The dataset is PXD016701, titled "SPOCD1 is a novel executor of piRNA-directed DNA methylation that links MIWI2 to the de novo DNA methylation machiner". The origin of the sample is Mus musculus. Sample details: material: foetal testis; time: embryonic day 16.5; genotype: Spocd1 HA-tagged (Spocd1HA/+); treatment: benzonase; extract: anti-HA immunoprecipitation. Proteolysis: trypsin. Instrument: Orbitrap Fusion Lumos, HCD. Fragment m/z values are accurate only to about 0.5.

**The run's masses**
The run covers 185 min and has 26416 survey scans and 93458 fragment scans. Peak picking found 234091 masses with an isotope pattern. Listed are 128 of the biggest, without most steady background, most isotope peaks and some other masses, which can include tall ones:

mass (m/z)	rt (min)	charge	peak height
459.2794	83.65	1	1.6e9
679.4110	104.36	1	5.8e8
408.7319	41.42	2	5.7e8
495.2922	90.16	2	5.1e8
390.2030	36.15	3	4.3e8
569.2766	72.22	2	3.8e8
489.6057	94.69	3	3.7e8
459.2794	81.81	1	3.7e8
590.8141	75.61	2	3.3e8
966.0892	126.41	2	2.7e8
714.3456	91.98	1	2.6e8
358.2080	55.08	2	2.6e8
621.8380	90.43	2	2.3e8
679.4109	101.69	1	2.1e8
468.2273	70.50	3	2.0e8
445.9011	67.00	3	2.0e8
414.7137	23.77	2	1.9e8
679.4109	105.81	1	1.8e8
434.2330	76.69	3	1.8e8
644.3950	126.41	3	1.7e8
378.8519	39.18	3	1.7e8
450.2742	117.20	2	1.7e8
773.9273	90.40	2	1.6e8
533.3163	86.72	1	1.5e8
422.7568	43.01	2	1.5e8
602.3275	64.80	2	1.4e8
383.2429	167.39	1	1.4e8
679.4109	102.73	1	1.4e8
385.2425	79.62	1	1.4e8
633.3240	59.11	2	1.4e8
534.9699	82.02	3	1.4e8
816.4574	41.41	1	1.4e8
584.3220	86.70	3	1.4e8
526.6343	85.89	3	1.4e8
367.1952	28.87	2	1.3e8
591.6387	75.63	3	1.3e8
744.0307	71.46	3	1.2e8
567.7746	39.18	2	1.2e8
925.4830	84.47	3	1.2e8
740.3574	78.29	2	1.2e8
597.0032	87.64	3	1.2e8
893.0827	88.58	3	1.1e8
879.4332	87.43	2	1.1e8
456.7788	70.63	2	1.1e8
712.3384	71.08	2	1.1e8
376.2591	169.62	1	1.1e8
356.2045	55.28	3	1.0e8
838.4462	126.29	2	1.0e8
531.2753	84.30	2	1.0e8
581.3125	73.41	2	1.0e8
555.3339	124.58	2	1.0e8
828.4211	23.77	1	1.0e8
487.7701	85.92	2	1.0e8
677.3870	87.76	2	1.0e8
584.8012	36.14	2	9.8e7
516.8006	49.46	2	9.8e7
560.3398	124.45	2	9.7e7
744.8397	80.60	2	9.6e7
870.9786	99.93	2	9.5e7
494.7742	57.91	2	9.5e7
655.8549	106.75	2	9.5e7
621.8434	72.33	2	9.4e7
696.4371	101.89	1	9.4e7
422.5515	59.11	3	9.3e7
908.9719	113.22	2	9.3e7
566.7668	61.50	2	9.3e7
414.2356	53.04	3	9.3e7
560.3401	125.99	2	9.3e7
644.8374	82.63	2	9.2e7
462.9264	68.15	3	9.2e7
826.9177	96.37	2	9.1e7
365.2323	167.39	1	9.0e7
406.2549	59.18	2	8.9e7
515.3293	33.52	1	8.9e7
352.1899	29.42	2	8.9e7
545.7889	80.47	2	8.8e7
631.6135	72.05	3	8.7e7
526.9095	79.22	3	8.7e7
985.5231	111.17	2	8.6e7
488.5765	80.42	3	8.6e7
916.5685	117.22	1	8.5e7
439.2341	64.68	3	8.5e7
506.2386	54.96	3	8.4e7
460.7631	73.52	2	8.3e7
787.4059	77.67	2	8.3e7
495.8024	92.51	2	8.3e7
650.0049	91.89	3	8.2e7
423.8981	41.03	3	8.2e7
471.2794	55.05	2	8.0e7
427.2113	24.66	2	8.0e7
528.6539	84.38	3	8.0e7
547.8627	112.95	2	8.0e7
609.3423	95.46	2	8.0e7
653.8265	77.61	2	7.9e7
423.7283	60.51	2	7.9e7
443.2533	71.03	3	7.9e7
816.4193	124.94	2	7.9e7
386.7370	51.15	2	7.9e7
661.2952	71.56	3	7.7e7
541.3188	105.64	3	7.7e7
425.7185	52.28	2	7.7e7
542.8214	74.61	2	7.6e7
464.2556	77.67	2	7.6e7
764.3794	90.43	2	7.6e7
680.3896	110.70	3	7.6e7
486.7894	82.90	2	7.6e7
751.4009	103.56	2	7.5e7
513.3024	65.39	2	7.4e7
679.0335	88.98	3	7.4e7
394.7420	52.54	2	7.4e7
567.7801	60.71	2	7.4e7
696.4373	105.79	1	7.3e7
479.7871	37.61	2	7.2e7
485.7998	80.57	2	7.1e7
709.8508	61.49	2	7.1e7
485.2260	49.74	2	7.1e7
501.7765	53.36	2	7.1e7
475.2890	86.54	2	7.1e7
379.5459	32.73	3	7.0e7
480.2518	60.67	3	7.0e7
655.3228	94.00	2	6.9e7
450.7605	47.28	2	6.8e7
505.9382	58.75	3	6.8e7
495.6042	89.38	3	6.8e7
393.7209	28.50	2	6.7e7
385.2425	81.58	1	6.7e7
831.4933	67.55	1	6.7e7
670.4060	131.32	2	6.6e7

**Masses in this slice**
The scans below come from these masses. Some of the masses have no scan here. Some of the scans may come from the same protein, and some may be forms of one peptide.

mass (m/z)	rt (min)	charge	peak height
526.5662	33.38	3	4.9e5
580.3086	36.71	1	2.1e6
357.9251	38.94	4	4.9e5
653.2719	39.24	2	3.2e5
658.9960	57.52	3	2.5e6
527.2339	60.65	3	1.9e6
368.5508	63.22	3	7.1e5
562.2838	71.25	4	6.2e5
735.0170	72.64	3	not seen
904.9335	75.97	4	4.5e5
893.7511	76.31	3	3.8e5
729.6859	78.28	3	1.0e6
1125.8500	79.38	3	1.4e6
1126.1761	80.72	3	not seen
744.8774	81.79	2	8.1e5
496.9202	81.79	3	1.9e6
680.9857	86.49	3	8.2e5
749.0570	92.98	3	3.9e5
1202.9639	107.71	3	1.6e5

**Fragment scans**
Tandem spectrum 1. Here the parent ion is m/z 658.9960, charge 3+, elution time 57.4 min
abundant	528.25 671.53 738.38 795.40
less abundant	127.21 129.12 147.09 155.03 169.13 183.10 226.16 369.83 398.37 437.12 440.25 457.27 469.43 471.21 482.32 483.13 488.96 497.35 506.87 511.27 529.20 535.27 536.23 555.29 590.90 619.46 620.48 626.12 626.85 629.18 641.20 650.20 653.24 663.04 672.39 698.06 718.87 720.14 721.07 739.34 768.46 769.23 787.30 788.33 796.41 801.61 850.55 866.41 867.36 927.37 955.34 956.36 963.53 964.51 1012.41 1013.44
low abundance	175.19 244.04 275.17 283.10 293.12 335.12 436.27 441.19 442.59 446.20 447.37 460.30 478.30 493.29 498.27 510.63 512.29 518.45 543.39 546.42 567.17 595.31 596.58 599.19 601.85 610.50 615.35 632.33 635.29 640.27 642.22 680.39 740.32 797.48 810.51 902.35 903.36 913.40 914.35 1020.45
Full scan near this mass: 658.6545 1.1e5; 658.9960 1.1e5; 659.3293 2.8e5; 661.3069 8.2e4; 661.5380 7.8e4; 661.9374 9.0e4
Matches:
1) NGDRGETGPAGPAGPIGPAGAR (secure)
Fragment matches: 155.03 [b2-NH3+]; 175.19 [y1+]; 369.83 [y8++]; 398.37 [y9++]; 471.21 [y5+]; 478.30 [b10++]; 482.32 [y11++]; 506.87 [b11++]; 511.27 [y12++ or y6-NH3+]; 528.25 [y6+]; 529.20 [y6+ isotope]; 555.29 [b12++]; 590.90 [b13++]; 619.46 [b14++]; 629.18 [b6+]; 641.20 [y7+]; 642.22 [y7+ isotope]; 653.24 [precursor-H2O+++]; 738.38 [y8+]; 739.34 [y8+ isotope]; 787.30 [b8+]; 788.33 [b8+ isotope]; 795.40 [y9+]; 796.41 [y9+ isotope]; 801.61 [b18++]; 866.41 [y10+]; 902.35 [y20++]; 927.37 [a10+]; 955.34 [b10+]; 956.36 [b10+ isotope]; 963.53 [y11+]; 964.51 [y11+ isotope]; 1012.41 [b11+]; 1013.44 [b11+ isotope]; 1020.45 [y12+]

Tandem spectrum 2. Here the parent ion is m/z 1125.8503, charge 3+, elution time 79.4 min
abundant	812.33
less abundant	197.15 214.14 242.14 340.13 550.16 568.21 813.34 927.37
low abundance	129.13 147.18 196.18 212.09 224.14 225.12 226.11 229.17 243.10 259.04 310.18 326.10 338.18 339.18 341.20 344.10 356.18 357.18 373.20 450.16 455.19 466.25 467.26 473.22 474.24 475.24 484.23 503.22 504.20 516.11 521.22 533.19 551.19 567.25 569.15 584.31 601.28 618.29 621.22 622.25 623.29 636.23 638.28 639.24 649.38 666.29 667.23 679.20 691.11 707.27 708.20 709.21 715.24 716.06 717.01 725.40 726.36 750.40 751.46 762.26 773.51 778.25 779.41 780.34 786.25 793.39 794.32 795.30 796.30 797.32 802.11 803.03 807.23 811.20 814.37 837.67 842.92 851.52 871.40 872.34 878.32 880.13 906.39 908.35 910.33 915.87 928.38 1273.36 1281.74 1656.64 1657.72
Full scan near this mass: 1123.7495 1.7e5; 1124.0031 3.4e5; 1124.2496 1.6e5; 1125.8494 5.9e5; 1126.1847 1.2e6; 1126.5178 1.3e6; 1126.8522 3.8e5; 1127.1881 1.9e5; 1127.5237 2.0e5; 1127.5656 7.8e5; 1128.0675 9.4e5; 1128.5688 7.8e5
Matches:
1) QLNQTASAPNHTADNGVGAEEETLDPNQYYK (secure)
Fragment matches: 129.13 [y1-H2O+]; 147.18 [y1+]; 214.14 [a2+]; 224.14 [b2-H2O+]; 225.12 [b2-NH3+]; 242.14 [b2+]; 310.18 [y2+]; 338.18 [b3-H2O+]; 339.18 [b3-NH3+]; 356.18 [b3+]; 357.18 [b3+ isotope]; 466.25 [b4-H2O+]; 467.26 [b4-NH3+]; 473.22 [y3+]; 474.24 [y3+ isotope]; 484.23 [b4+]; 567.25 [b5-H2O+]; 568.21 [b5-NH3+]; 569.15 [b5-NH3+ isotope]; 584.31 [y4-NH3+]; 601.28 [y4+]; 638.28 [b6-H2O+]; 715.24 [y5+]; 802.11 [b16-H2O++]; 812.33 [y6+]; 813.34 [y6+ isotope]; 910.33 [y7-NH3+]; 927.37 [y7+]; 928.38 [y7+ isotope]; 1281.74 [y23++]; 1656.64 [y14+]; 1657.72 [y14+ isotope]

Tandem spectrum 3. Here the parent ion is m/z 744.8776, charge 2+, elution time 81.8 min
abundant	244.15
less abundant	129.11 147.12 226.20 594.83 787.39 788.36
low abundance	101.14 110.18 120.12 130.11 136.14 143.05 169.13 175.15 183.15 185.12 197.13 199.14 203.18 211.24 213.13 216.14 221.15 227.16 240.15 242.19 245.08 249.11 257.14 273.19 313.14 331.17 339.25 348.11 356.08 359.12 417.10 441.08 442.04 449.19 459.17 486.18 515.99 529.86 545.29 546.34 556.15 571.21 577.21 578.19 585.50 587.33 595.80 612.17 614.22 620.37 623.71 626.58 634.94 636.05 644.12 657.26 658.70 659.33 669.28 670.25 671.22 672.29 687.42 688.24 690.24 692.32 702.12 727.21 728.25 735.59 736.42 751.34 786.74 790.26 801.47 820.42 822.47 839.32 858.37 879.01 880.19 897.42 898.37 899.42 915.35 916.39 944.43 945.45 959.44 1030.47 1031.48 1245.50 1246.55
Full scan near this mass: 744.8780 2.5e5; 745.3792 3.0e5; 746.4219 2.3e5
Matches:
1) DSQQPIKFWDPK (secure)
Fragment matches: 120.12 [F immonium]; 129.11 [y1-H2O+]; 147.12 [y1+]; 175.15 [a2+]; 185.12 [b2-H2O+]; 203.18 [b2+]; 226.20 [y2-H2O+]; 244.15 [y2+]; 313.14 [b3-H2O+]; 331.17 [b3+]; 359.12 [y3+]; 441.08 [b4-H2O+]; 459.17 [b4+]; 545.29 [y4+]; 556.15 [b5+]; 669.28 [b6+]; 692.32 [y5+]; 820.42 [y6+]; 944.43 [b8+]; 945.45 [b8+ isotope]; 1030.47 [y8+]; 1031.48 [y8+ isotope]; 1245.50 [b10+]; 1246.55 [b10+ isotope]

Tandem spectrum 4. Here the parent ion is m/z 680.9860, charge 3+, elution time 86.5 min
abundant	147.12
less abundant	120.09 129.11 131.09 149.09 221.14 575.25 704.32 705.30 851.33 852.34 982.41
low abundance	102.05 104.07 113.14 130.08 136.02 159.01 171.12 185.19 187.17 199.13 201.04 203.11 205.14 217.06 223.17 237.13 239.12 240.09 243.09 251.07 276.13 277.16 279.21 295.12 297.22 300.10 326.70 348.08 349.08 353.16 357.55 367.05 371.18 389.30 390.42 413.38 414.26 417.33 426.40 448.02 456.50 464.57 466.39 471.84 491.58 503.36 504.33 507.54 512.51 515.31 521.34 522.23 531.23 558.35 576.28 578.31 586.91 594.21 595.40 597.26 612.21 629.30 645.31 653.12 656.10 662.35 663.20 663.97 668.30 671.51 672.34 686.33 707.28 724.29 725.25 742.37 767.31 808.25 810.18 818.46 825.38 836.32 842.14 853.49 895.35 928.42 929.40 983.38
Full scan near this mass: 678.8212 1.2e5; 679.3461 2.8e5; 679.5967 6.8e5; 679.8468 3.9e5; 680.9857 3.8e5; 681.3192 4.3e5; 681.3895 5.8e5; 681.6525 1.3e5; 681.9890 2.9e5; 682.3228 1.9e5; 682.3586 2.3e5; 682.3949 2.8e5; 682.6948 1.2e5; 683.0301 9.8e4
Matches:
1) QKDEQLTSEMFEADLEK (secure)
Fragment matches: 104.07 [M immonium]; 120.09 [F immonium]; 129.11 [y1-H2O+ or b2++]; 147.12 [y1+]; 239.12 [b2-H2O+]; 276.13 [y2+]; 389.30 [y3+]; 413.38 [b7-H2O++]; 504.33 [y4+]; 575.25 [y5+]; 576.28 [y5+ isotope]; 629.30 [b5+]; 686.33 [y6-H2O+]; 704.32 [y6+]; 705.30 [y6+ isotope]; 742.37 [b6+]; 825.38 [b7-H2O+]; 851.33 [y7+]; 852.34 [y7+ isotope]; 982.41 [y8+]; 983.38 [y8+ isotope]

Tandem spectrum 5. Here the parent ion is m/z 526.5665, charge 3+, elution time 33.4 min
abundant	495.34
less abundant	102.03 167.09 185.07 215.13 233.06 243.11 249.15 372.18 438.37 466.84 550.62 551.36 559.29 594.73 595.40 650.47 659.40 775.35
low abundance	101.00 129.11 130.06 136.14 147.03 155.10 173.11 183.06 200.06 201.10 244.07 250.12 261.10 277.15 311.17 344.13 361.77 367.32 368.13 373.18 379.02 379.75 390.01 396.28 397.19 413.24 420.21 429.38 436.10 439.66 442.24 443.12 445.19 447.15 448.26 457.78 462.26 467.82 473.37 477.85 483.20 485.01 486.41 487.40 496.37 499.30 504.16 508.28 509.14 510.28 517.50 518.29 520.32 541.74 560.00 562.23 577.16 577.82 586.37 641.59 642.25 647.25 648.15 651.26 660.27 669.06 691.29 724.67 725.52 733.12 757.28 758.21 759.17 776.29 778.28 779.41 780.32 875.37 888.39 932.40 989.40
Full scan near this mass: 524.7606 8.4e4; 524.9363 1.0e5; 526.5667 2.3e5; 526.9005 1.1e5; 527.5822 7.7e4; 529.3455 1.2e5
Matches:
1) EMEAQGGPSEDRGSK (secure)
Fragment matches: 102.03 [a1+]; 129.11 [y1-H2O+]; 147.03 [y1+]; 233.06 [a2+]; 243.11 [b2-H2O+]; 261.10 [b2+]; 372.18 [b3-H2O+]; 373.18 [b3-H2O+ isotope]; 438.37 [y8++]; 447.15 [y4+]; 448.26 [y4+ isotope]; 466.84 [y9++]; 486.41 [y10-H2O++]; 495.34 [y10++]; 509.14 [b10++]; 559.29 [y11++]; 562.23 [y5+]; 594.73 [y12++]; 650.47 [y13-H2O++]; 659.40 [y13++]; 691.29 [y6+]; 778.28 [y7+]; 875.37 [y8+]; 932.40 [y9+]; 989.40 [y10+]

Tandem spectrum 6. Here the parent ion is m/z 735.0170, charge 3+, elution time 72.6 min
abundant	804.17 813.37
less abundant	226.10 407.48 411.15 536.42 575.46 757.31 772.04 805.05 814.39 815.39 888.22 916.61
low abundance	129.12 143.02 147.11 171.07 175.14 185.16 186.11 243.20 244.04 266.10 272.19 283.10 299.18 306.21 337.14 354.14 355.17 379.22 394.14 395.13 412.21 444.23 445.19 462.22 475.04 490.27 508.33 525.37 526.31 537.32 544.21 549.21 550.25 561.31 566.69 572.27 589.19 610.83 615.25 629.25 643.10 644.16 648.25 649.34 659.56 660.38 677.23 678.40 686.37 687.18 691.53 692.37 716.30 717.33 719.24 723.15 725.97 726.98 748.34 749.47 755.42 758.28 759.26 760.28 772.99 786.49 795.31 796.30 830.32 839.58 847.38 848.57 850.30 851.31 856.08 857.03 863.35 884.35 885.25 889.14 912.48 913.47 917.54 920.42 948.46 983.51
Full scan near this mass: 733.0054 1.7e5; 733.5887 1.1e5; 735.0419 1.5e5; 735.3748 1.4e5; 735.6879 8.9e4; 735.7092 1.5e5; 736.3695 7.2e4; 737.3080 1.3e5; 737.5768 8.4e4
Matches:
1) ENQGPAPQGLM[Oxidation]IGHPPQEMR (probable)
Fragment matches: 175.14 [y1+]; 226.10 [b2-H2O+]; 244.04 [b2+]; 299.18 [b6++]; 306.21 [y2+]; 411.15 [b4-H2O+]; 526.31 [b5+]; 536.42 [y14+++]; 660.38 [y5+]; 757.31 [y6+]; 758.28 [y6+ isotope]; 804.17 [y14++]; 888.22 [y16++]; 916.61 [y17++]

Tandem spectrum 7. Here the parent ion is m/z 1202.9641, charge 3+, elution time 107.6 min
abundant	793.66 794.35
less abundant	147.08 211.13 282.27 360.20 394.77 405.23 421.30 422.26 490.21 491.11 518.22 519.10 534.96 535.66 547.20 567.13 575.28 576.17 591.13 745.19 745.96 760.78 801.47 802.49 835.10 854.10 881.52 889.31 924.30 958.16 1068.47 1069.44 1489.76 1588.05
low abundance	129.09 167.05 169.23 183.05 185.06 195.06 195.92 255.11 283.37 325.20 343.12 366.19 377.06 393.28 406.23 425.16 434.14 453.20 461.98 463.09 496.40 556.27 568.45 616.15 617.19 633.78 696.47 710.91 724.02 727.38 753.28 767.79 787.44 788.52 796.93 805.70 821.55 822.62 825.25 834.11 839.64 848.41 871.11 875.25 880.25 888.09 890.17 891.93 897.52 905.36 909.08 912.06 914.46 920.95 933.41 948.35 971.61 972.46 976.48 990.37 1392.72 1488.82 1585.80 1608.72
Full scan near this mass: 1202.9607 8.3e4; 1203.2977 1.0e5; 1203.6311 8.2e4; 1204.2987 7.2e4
Matches:
1) APLLGDGPR[Dimethyl]APFNQEGQSTGPPPLIPGLGQQGAQGR (favoured)
Fragment matches: 169.23 [b2+]; 282.27 [b3+]; 343.12 [y3-NH3+]; 360.20 [y3+]; 453.20 [b9++]; 534.96 [y11++]; 567.13 [b6+]; 616.15 [y6+]; 696.47 [y14++]; 727.38 [y7-NH3+]; 745.19 [y15++]; 793.66 [y16++]; 801.47 [y8+]; 802.49 [y8+ isotope]; 825.25 [b16++]; 889.31 [b17++]; 897.52 [y9-NH3+]; 905.36 [b9+]; 914.46 [y9+]; 976.48 [b10+]; 1068.47 [y11+]; 1069.44 [y11+ isotope]; 1488.82 [y15+]; 1585.80 [y16+]

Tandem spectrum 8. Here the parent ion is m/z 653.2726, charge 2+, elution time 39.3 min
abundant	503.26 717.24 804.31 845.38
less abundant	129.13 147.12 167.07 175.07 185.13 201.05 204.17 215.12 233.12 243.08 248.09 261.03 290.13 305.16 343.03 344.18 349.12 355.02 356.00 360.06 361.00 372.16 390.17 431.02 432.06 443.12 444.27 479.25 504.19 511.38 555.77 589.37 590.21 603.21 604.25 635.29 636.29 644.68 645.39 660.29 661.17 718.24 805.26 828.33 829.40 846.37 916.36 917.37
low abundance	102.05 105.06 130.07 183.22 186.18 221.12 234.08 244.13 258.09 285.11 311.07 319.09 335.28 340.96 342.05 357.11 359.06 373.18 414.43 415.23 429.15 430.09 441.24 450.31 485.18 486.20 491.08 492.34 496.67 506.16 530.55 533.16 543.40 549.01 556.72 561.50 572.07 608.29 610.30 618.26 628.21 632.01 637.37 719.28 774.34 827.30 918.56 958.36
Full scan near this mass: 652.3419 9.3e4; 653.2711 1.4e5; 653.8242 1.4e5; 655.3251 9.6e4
Compared with scan 5, the neutral mass is about 272.15 Da lighter. The peaks in common include that scan's b2+. Moved by the same mass: scan 5's y4+ to 175.07 (y1+ here), y5+ to 290.13 (y2+ here), y7+ to 506.16 (y4+ here), y8+ to 603.21 (y5+ here), y9+ to 660.29 (y6+ here).
Matches:
1) EMEAQGGPSEDR (secure)
Fragment matches: 102.05 [a1+]; 175.07 [y1+]; 233.12 [a2+]; 243.08 [b2-H2O+]; 261.03 [b2+]; 290.13 [y2+]; 372.16 [b3-H2O+]; 373.18 [b3-H2O+ isotope]; 390.17 [b3+]; 443.12 [b4-H2O+]; 506.16 [y4+]; 572.07 [b5-NH3+]; 603.21 [y5+]; 604.25 [y5+ isotope]; 618.26 [a6+]; 628.21 [b6-H2O+]; 660.29 [y6+]; 661.17 [y6+ isotope]; 717.24 [y7+]; 718.24 [y7+ isotope]; 827.30 [y8-H2O+]; 828.33 [y8-NH3+]; 829.40 [y8-NH3+ isotope]; 845.38 [y8+]; 846.37 [y8+ isotope]; 916.36 [y9+]; 917.37 [y9+ isotope]

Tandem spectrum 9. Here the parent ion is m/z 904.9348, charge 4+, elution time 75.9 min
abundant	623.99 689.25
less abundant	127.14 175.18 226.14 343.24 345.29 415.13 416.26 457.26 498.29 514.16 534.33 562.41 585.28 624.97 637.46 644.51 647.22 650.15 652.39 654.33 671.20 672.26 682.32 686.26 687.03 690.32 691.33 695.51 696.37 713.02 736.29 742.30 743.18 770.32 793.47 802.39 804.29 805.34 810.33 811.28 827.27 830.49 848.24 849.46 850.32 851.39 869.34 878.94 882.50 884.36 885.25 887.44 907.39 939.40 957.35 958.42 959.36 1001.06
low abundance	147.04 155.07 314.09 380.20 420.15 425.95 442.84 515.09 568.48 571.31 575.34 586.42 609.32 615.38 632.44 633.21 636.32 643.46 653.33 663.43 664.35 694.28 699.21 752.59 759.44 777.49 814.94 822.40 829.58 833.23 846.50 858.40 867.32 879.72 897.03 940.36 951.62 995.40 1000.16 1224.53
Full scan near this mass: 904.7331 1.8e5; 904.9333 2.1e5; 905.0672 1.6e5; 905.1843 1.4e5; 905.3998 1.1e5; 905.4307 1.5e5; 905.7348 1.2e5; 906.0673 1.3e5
Matches:
1) GPSGSQGQQGPPQGSLGPPPQGGMQGPPGPQGQQNPAR via the M+1 peak (secure)
Fragment matches: 127.14 [a2+]; 155.07 [b2+]; 175.18 [y1+]; 343.24 [y3+]; 457.26 [y4+]; 514.16 [b6+]; 571.31 [b7+]; 585.28 [y5+]; 623.99 [y12++]; 699.21 [b8+]; 770.32 [y7+]; 810.33 [b9-NH3+ or y16++]; 827.27 [b9+]; 884.36 [b10+]; 885.25 [b10+ isotope]; 951.62 [y19++]; 995.40 [y9+]; 1000.16 [y20++]

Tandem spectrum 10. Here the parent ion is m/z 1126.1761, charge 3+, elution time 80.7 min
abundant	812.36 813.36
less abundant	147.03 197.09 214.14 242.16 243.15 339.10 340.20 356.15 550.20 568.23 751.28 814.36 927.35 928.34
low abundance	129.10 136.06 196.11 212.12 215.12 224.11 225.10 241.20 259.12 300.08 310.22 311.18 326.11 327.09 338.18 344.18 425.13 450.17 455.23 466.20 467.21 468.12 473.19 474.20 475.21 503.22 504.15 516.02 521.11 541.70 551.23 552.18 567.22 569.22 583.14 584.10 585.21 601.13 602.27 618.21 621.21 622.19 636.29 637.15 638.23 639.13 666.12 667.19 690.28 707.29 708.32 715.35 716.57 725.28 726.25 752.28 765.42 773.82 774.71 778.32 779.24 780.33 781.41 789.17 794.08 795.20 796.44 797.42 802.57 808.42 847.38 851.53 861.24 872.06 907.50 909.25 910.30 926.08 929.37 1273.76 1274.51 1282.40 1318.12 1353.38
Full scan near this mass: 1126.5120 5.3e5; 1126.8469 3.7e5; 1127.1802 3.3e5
Relative to scan 2, this peptide measures about 0.98 Da heavier. The peaks in common include that scan's b2+, b3+, y1+, y2+, y3+, y5+, y6+ and y7+.
Matches:
1) QLNQTASAPNHTADN[Deamidated]GVGAEEETLDPNQYYK (favoured)
2) QLNQTASAPNHTADNGVGAEEETLDPN[Deamidated]QYYK (outside chance)
3) QLNQTASAPN[Deamidated]HTADNGVGAEEETLDPNQYYK (outside chance)
Fragment matches under the best match: 129.10 [y1-H2O+]; 136.06 [Y immonium]; 147.03 [y1+]; 214.14 [a2+]; 224.11 [b2-H2O+]; 225.10 [b2-NH3+]; 242.16 [b2+]; 310.22 [y2+]; 338.18 [b3-H2O+]; 339.10 [b3-NH3+]; 356.15 [b3+]; 466.20 [b4-H2O+]; 467.21 [b4-NH3+]; 468.12 [b4-NH3+ isotope]; 473.19 [y3+]; 567.22 [b5-H2O+]; 568.23 [b5-NH3+]; 569.22 [b5-NH3+ isotope]; 636.29 [y10++]; 715.35 [y5+]; 812.36 [y6+]; 813.36 [y6+ isotope]; 927.35 [y7+]; 928.34 [y7+ isotope]

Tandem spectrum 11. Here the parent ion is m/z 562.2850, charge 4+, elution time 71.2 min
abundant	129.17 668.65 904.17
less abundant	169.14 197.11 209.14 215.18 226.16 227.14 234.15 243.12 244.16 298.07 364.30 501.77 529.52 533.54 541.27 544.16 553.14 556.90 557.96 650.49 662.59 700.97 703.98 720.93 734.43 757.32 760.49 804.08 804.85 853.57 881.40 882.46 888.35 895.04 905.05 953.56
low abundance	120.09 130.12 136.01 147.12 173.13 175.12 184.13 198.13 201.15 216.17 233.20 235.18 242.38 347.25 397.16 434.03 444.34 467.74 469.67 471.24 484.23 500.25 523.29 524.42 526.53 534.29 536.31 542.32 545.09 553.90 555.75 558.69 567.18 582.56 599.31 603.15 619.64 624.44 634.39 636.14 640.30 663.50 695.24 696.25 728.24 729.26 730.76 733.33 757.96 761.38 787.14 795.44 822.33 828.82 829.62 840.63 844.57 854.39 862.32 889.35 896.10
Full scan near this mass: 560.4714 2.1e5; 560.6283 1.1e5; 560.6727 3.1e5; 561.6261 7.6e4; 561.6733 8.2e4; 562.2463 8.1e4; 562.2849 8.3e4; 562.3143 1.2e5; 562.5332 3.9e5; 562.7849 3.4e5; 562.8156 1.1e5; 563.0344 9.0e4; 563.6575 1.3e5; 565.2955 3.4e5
Matches:
1) DKPVTVSLKDFQC[Carbamidomethyl]EDHISK (secure)
Fragment matches: 120.09 [F immonium]; 129.17 [y1-H2O+]; 147.12 [y1+]; 226.16 [b2-H2O+]; 234.15 [y2+]; 244.16 [b2+]; 347.25 [y3+]; 364.30 [b7++]; 484.23 [y4+]; 523.29 [b5-H2O+]; 533.54 [b10-H2O++]; 541.27 [b5+]; 557.96 [precursor-H2O++++]; 599.31 [y5+]; 668.65 [y17+++]; 700.97 [b18+++]; 703.98 [y11++]; 728.24 [y6+]; 804.08 [y13++]; 853.57 [y14++]; 888.35 [y7+]; 889.35 [y7+ isotope]; 904.17 [y15++]; 953.56 [y16++]

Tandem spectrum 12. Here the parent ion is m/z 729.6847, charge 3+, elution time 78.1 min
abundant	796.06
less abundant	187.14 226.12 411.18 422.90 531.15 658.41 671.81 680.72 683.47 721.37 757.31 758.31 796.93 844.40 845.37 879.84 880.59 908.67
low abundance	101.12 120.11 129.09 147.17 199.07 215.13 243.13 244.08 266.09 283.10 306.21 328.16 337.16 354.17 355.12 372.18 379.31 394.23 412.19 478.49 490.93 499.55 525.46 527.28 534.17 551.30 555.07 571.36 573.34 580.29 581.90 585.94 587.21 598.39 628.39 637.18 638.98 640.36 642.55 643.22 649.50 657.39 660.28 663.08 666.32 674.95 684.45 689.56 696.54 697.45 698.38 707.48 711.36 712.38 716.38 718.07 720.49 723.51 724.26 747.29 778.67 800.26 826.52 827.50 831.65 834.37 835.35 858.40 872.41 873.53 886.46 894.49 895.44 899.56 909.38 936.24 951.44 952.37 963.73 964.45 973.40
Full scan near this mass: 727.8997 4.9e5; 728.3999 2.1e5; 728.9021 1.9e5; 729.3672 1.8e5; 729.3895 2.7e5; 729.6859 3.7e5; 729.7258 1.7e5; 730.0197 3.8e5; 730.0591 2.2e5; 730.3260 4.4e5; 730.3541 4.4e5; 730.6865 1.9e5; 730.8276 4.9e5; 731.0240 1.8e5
Against scan 6, the neutral mass is about 16.00 Da lighter. The peaks in common include scan 6's y2+, y5+ and y6+. Moved by the same mass, divided by the ion's charge: that scan's y14++ to 796.06, y14+++ to 531.15, y16++ to 879.84, y17++ to 908.67.
Matches:
1) ENQGPAPQGLMIGHPPQEMR (secure)
Fragment matches: 226.12 [b2-H2O+]; 306.21 [y2+]; 372.18 [b3+]; 411.18 [b4-H2O+]; 531.15 [y14+++]; 660.28 [y5+]; 666.32 [a7+]; 683.47 [y12++]; 757.31 [y6+]; 758.31 [y6+ isotope]; 796.06 [y14++]; 831.65 [y15++]; 879.84 [y16++]; 894.49 [y7+]; 895.44 [y7+ isotope]; 908.67 [y17++]; 951.44 [y8+]; 952.37 [y8+ isotope]

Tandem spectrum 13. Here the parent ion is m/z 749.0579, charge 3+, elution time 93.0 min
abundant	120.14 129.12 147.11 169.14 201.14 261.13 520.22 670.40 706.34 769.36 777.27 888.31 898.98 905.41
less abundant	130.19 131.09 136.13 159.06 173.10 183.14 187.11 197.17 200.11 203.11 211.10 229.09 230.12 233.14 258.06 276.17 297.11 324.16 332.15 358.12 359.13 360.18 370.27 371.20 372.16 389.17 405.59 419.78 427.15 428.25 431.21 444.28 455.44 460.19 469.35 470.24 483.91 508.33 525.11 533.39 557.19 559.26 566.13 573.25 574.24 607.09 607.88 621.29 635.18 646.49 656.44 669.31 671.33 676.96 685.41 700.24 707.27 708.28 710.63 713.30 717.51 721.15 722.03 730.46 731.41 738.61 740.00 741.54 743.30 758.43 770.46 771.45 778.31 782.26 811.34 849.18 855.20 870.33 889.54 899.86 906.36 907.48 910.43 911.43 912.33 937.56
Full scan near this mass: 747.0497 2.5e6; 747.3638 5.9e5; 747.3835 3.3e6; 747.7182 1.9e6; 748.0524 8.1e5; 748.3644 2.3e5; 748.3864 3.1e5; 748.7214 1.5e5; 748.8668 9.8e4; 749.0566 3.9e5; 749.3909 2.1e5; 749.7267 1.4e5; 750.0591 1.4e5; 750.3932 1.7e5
Matches:
1) VPYAKPIPAQFQQAWMQNK (secure)
Fragment matches: 120.14 [F immonium]; 129.12 [y1-H2O+]; 136.13 [Y immonium]; 147.11 [y1+]; 159.06 [W immonium]; 169.14 [a2+]; 197.17 [b2+]; 261.13 [y2+]; 332.15 [a3+]; 371.20 [y3-H2O+]; 389.17 [y3+]; 431.21 [b4+]; 469.35 [b9++]; 520.22 [y4+]; 533.39 [b10++]; 559.26 [b5+]; 607.09 [b11++]; 656.44 [b6+]; 706.34 [y5+]; 707.27 [y5+ isotope]; 743.30 [precursor-H2O+++]; 769.36 [b7+]; 777.27 [y6+]; 778.31 [y6+ isotope]; 905.41 [y7+]; 906.36 [y7+ isotope]; 937.56 [b9+]

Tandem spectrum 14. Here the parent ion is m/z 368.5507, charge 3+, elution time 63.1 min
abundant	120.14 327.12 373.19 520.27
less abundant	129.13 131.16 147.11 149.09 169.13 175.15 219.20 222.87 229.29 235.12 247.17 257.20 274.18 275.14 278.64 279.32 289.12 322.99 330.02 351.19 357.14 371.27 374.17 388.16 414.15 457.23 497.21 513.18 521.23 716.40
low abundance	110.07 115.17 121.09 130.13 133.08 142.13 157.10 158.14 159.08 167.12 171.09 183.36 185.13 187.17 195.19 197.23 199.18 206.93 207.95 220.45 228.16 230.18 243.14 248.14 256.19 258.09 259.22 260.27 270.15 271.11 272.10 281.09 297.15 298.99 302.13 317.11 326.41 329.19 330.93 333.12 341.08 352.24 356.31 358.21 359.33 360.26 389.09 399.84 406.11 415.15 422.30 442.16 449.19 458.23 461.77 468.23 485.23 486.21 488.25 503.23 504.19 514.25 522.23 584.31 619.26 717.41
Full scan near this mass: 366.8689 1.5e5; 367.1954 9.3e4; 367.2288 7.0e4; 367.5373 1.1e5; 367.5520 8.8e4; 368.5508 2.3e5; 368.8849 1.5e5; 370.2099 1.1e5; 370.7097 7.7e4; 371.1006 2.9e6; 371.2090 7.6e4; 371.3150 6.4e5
Matches:
1) VKC[Carbamidomethyl]PVFVVR (probable)
Fragment matches: 120.14 [F immonium]; 175.15 [y1+]; 228.16 [b2+]; 274.18 [y2+]; 357.14 [b6-H2O++]; 373.19 [y3+]; 374.17 [y3+ isotope]; 388.16 [b3+]; 389.09 [b3+ isotope]; 485.23 [b4+]; 520.27 [y4+]; 521.23 [y4+ isotope]; 584.31 [b5+]; 716.40 [y6+]

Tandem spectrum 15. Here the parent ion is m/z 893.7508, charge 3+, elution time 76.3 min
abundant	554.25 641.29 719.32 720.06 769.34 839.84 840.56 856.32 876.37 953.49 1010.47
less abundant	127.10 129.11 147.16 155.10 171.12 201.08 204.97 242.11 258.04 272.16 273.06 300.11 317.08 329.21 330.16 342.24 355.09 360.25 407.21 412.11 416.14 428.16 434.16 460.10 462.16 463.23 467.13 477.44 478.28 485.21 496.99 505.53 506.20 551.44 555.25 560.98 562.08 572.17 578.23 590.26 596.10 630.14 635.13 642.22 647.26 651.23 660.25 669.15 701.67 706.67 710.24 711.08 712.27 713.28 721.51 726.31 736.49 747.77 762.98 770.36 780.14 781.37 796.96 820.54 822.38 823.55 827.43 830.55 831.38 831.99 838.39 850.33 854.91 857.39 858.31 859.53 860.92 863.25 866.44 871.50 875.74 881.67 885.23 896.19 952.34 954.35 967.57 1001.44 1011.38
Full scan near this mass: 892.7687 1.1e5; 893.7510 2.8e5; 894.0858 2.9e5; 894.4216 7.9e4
Matches: no reliable match

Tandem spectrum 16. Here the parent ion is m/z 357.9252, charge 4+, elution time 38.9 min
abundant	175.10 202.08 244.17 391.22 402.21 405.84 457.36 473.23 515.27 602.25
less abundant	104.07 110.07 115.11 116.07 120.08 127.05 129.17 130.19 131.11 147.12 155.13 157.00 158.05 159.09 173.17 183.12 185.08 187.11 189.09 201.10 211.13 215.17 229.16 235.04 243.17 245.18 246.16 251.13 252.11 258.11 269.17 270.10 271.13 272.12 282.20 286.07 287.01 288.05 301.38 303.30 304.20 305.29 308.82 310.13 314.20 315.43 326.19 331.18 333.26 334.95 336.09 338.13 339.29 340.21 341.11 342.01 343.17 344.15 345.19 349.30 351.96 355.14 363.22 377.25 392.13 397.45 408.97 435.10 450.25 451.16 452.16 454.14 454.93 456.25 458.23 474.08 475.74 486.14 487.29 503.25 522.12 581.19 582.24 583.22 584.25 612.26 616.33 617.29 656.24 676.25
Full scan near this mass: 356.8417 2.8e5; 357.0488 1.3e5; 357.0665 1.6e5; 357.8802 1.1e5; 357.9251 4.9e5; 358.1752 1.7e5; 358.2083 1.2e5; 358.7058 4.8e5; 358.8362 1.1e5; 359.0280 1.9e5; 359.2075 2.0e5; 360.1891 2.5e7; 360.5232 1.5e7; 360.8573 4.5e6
Matches:
1) GPPNHHLGPMSER (secure)
Fragment matches: 104.07 [M immonium]; 110.07 [H immonium]; 127.05 [a2+]; 155.13 [b2+]; 175.10 [y1+]; 304.20 [y2+]; 377.25 [b7++]; 391.22 [y3+]; 392.13 [y3+ isotope]; 405.84 [b8++]; 503.25 [b5+]; 522.12 [y4+]; 676.25 [y6+]

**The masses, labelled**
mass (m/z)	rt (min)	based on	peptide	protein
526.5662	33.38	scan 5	EMEAQGGPSEDRGSK	Wdr33
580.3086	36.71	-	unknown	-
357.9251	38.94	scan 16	GPPNHHLGPMSER	Wdr33
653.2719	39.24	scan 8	EMEAQGGPSEDR	Wdr33
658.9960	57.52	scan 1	NGDRGETGPAGPAGPIGPAGAR	Col1a1
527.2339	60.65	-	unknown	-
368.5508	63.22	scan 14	VKC[Carbamidomethyl]PVFVVR	Wdr33
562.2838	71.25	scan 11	DKPVTVSLKDFQC[Carbamidomethyl]EDHISK	Gkap1
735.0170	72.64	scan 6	ENQGPAPQGLM[Oxidation]IGHPPQEMR	Wdr33
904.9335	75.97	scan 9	GPSGSQGQQGPPQGSLGPPPQGGMQGPPGPQGQQNPAR via the M+1 peak	Wdr33
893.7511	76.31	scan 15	unknown	-
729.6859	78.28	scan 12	ENQGPAPQGLMIGHPPQEMR	Wdr33
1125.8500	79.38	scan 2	QLNQTASAPNHTADNGVGAEEETLDPNQYYK	Kars1
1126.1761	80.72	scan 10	QLNQTASAPNHTADN[Deamidated]GVGAEEETLDPNQYYK (site uncertain)	Kars1
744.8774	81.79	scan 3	DSQQPIKFWDPK	Wdr33
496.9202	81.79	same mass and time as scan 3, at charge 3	DSQQPIKFWDPK	Wdr33
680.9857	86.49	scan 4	QKDEQLTSEMFEADLEK	Gkap1
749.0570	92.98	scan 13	VPYAKPIPAQFQQAWMQNK	Wdr33
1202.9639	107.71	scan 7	APLLGDGPR[Dimethyl]APFNQEGQSTGPPPLIPGLGQQGAQGR (uncertain)	Wdr33, if the peptide is right

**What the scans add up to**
- Scans 3, 5, 6, 8, 9, 12, 13, 14 and 16: 8 peptides of pre-mRNA 3' end processing protein WDR33 (Wdr33, Q8K4P0). These scans cover residues 118-126, 265-276, 494-512, 786-805, 848-885, 955-967 and 1240-1254 of its 1330 residues. Scan 7 may belong here too.
- Scans 4 and 11: 2 peptides of G kinase-anchoring protein 1 (Gkap1, Q9JMB0). These scans cover residues 116-132 and 174-192 of its 366 residues.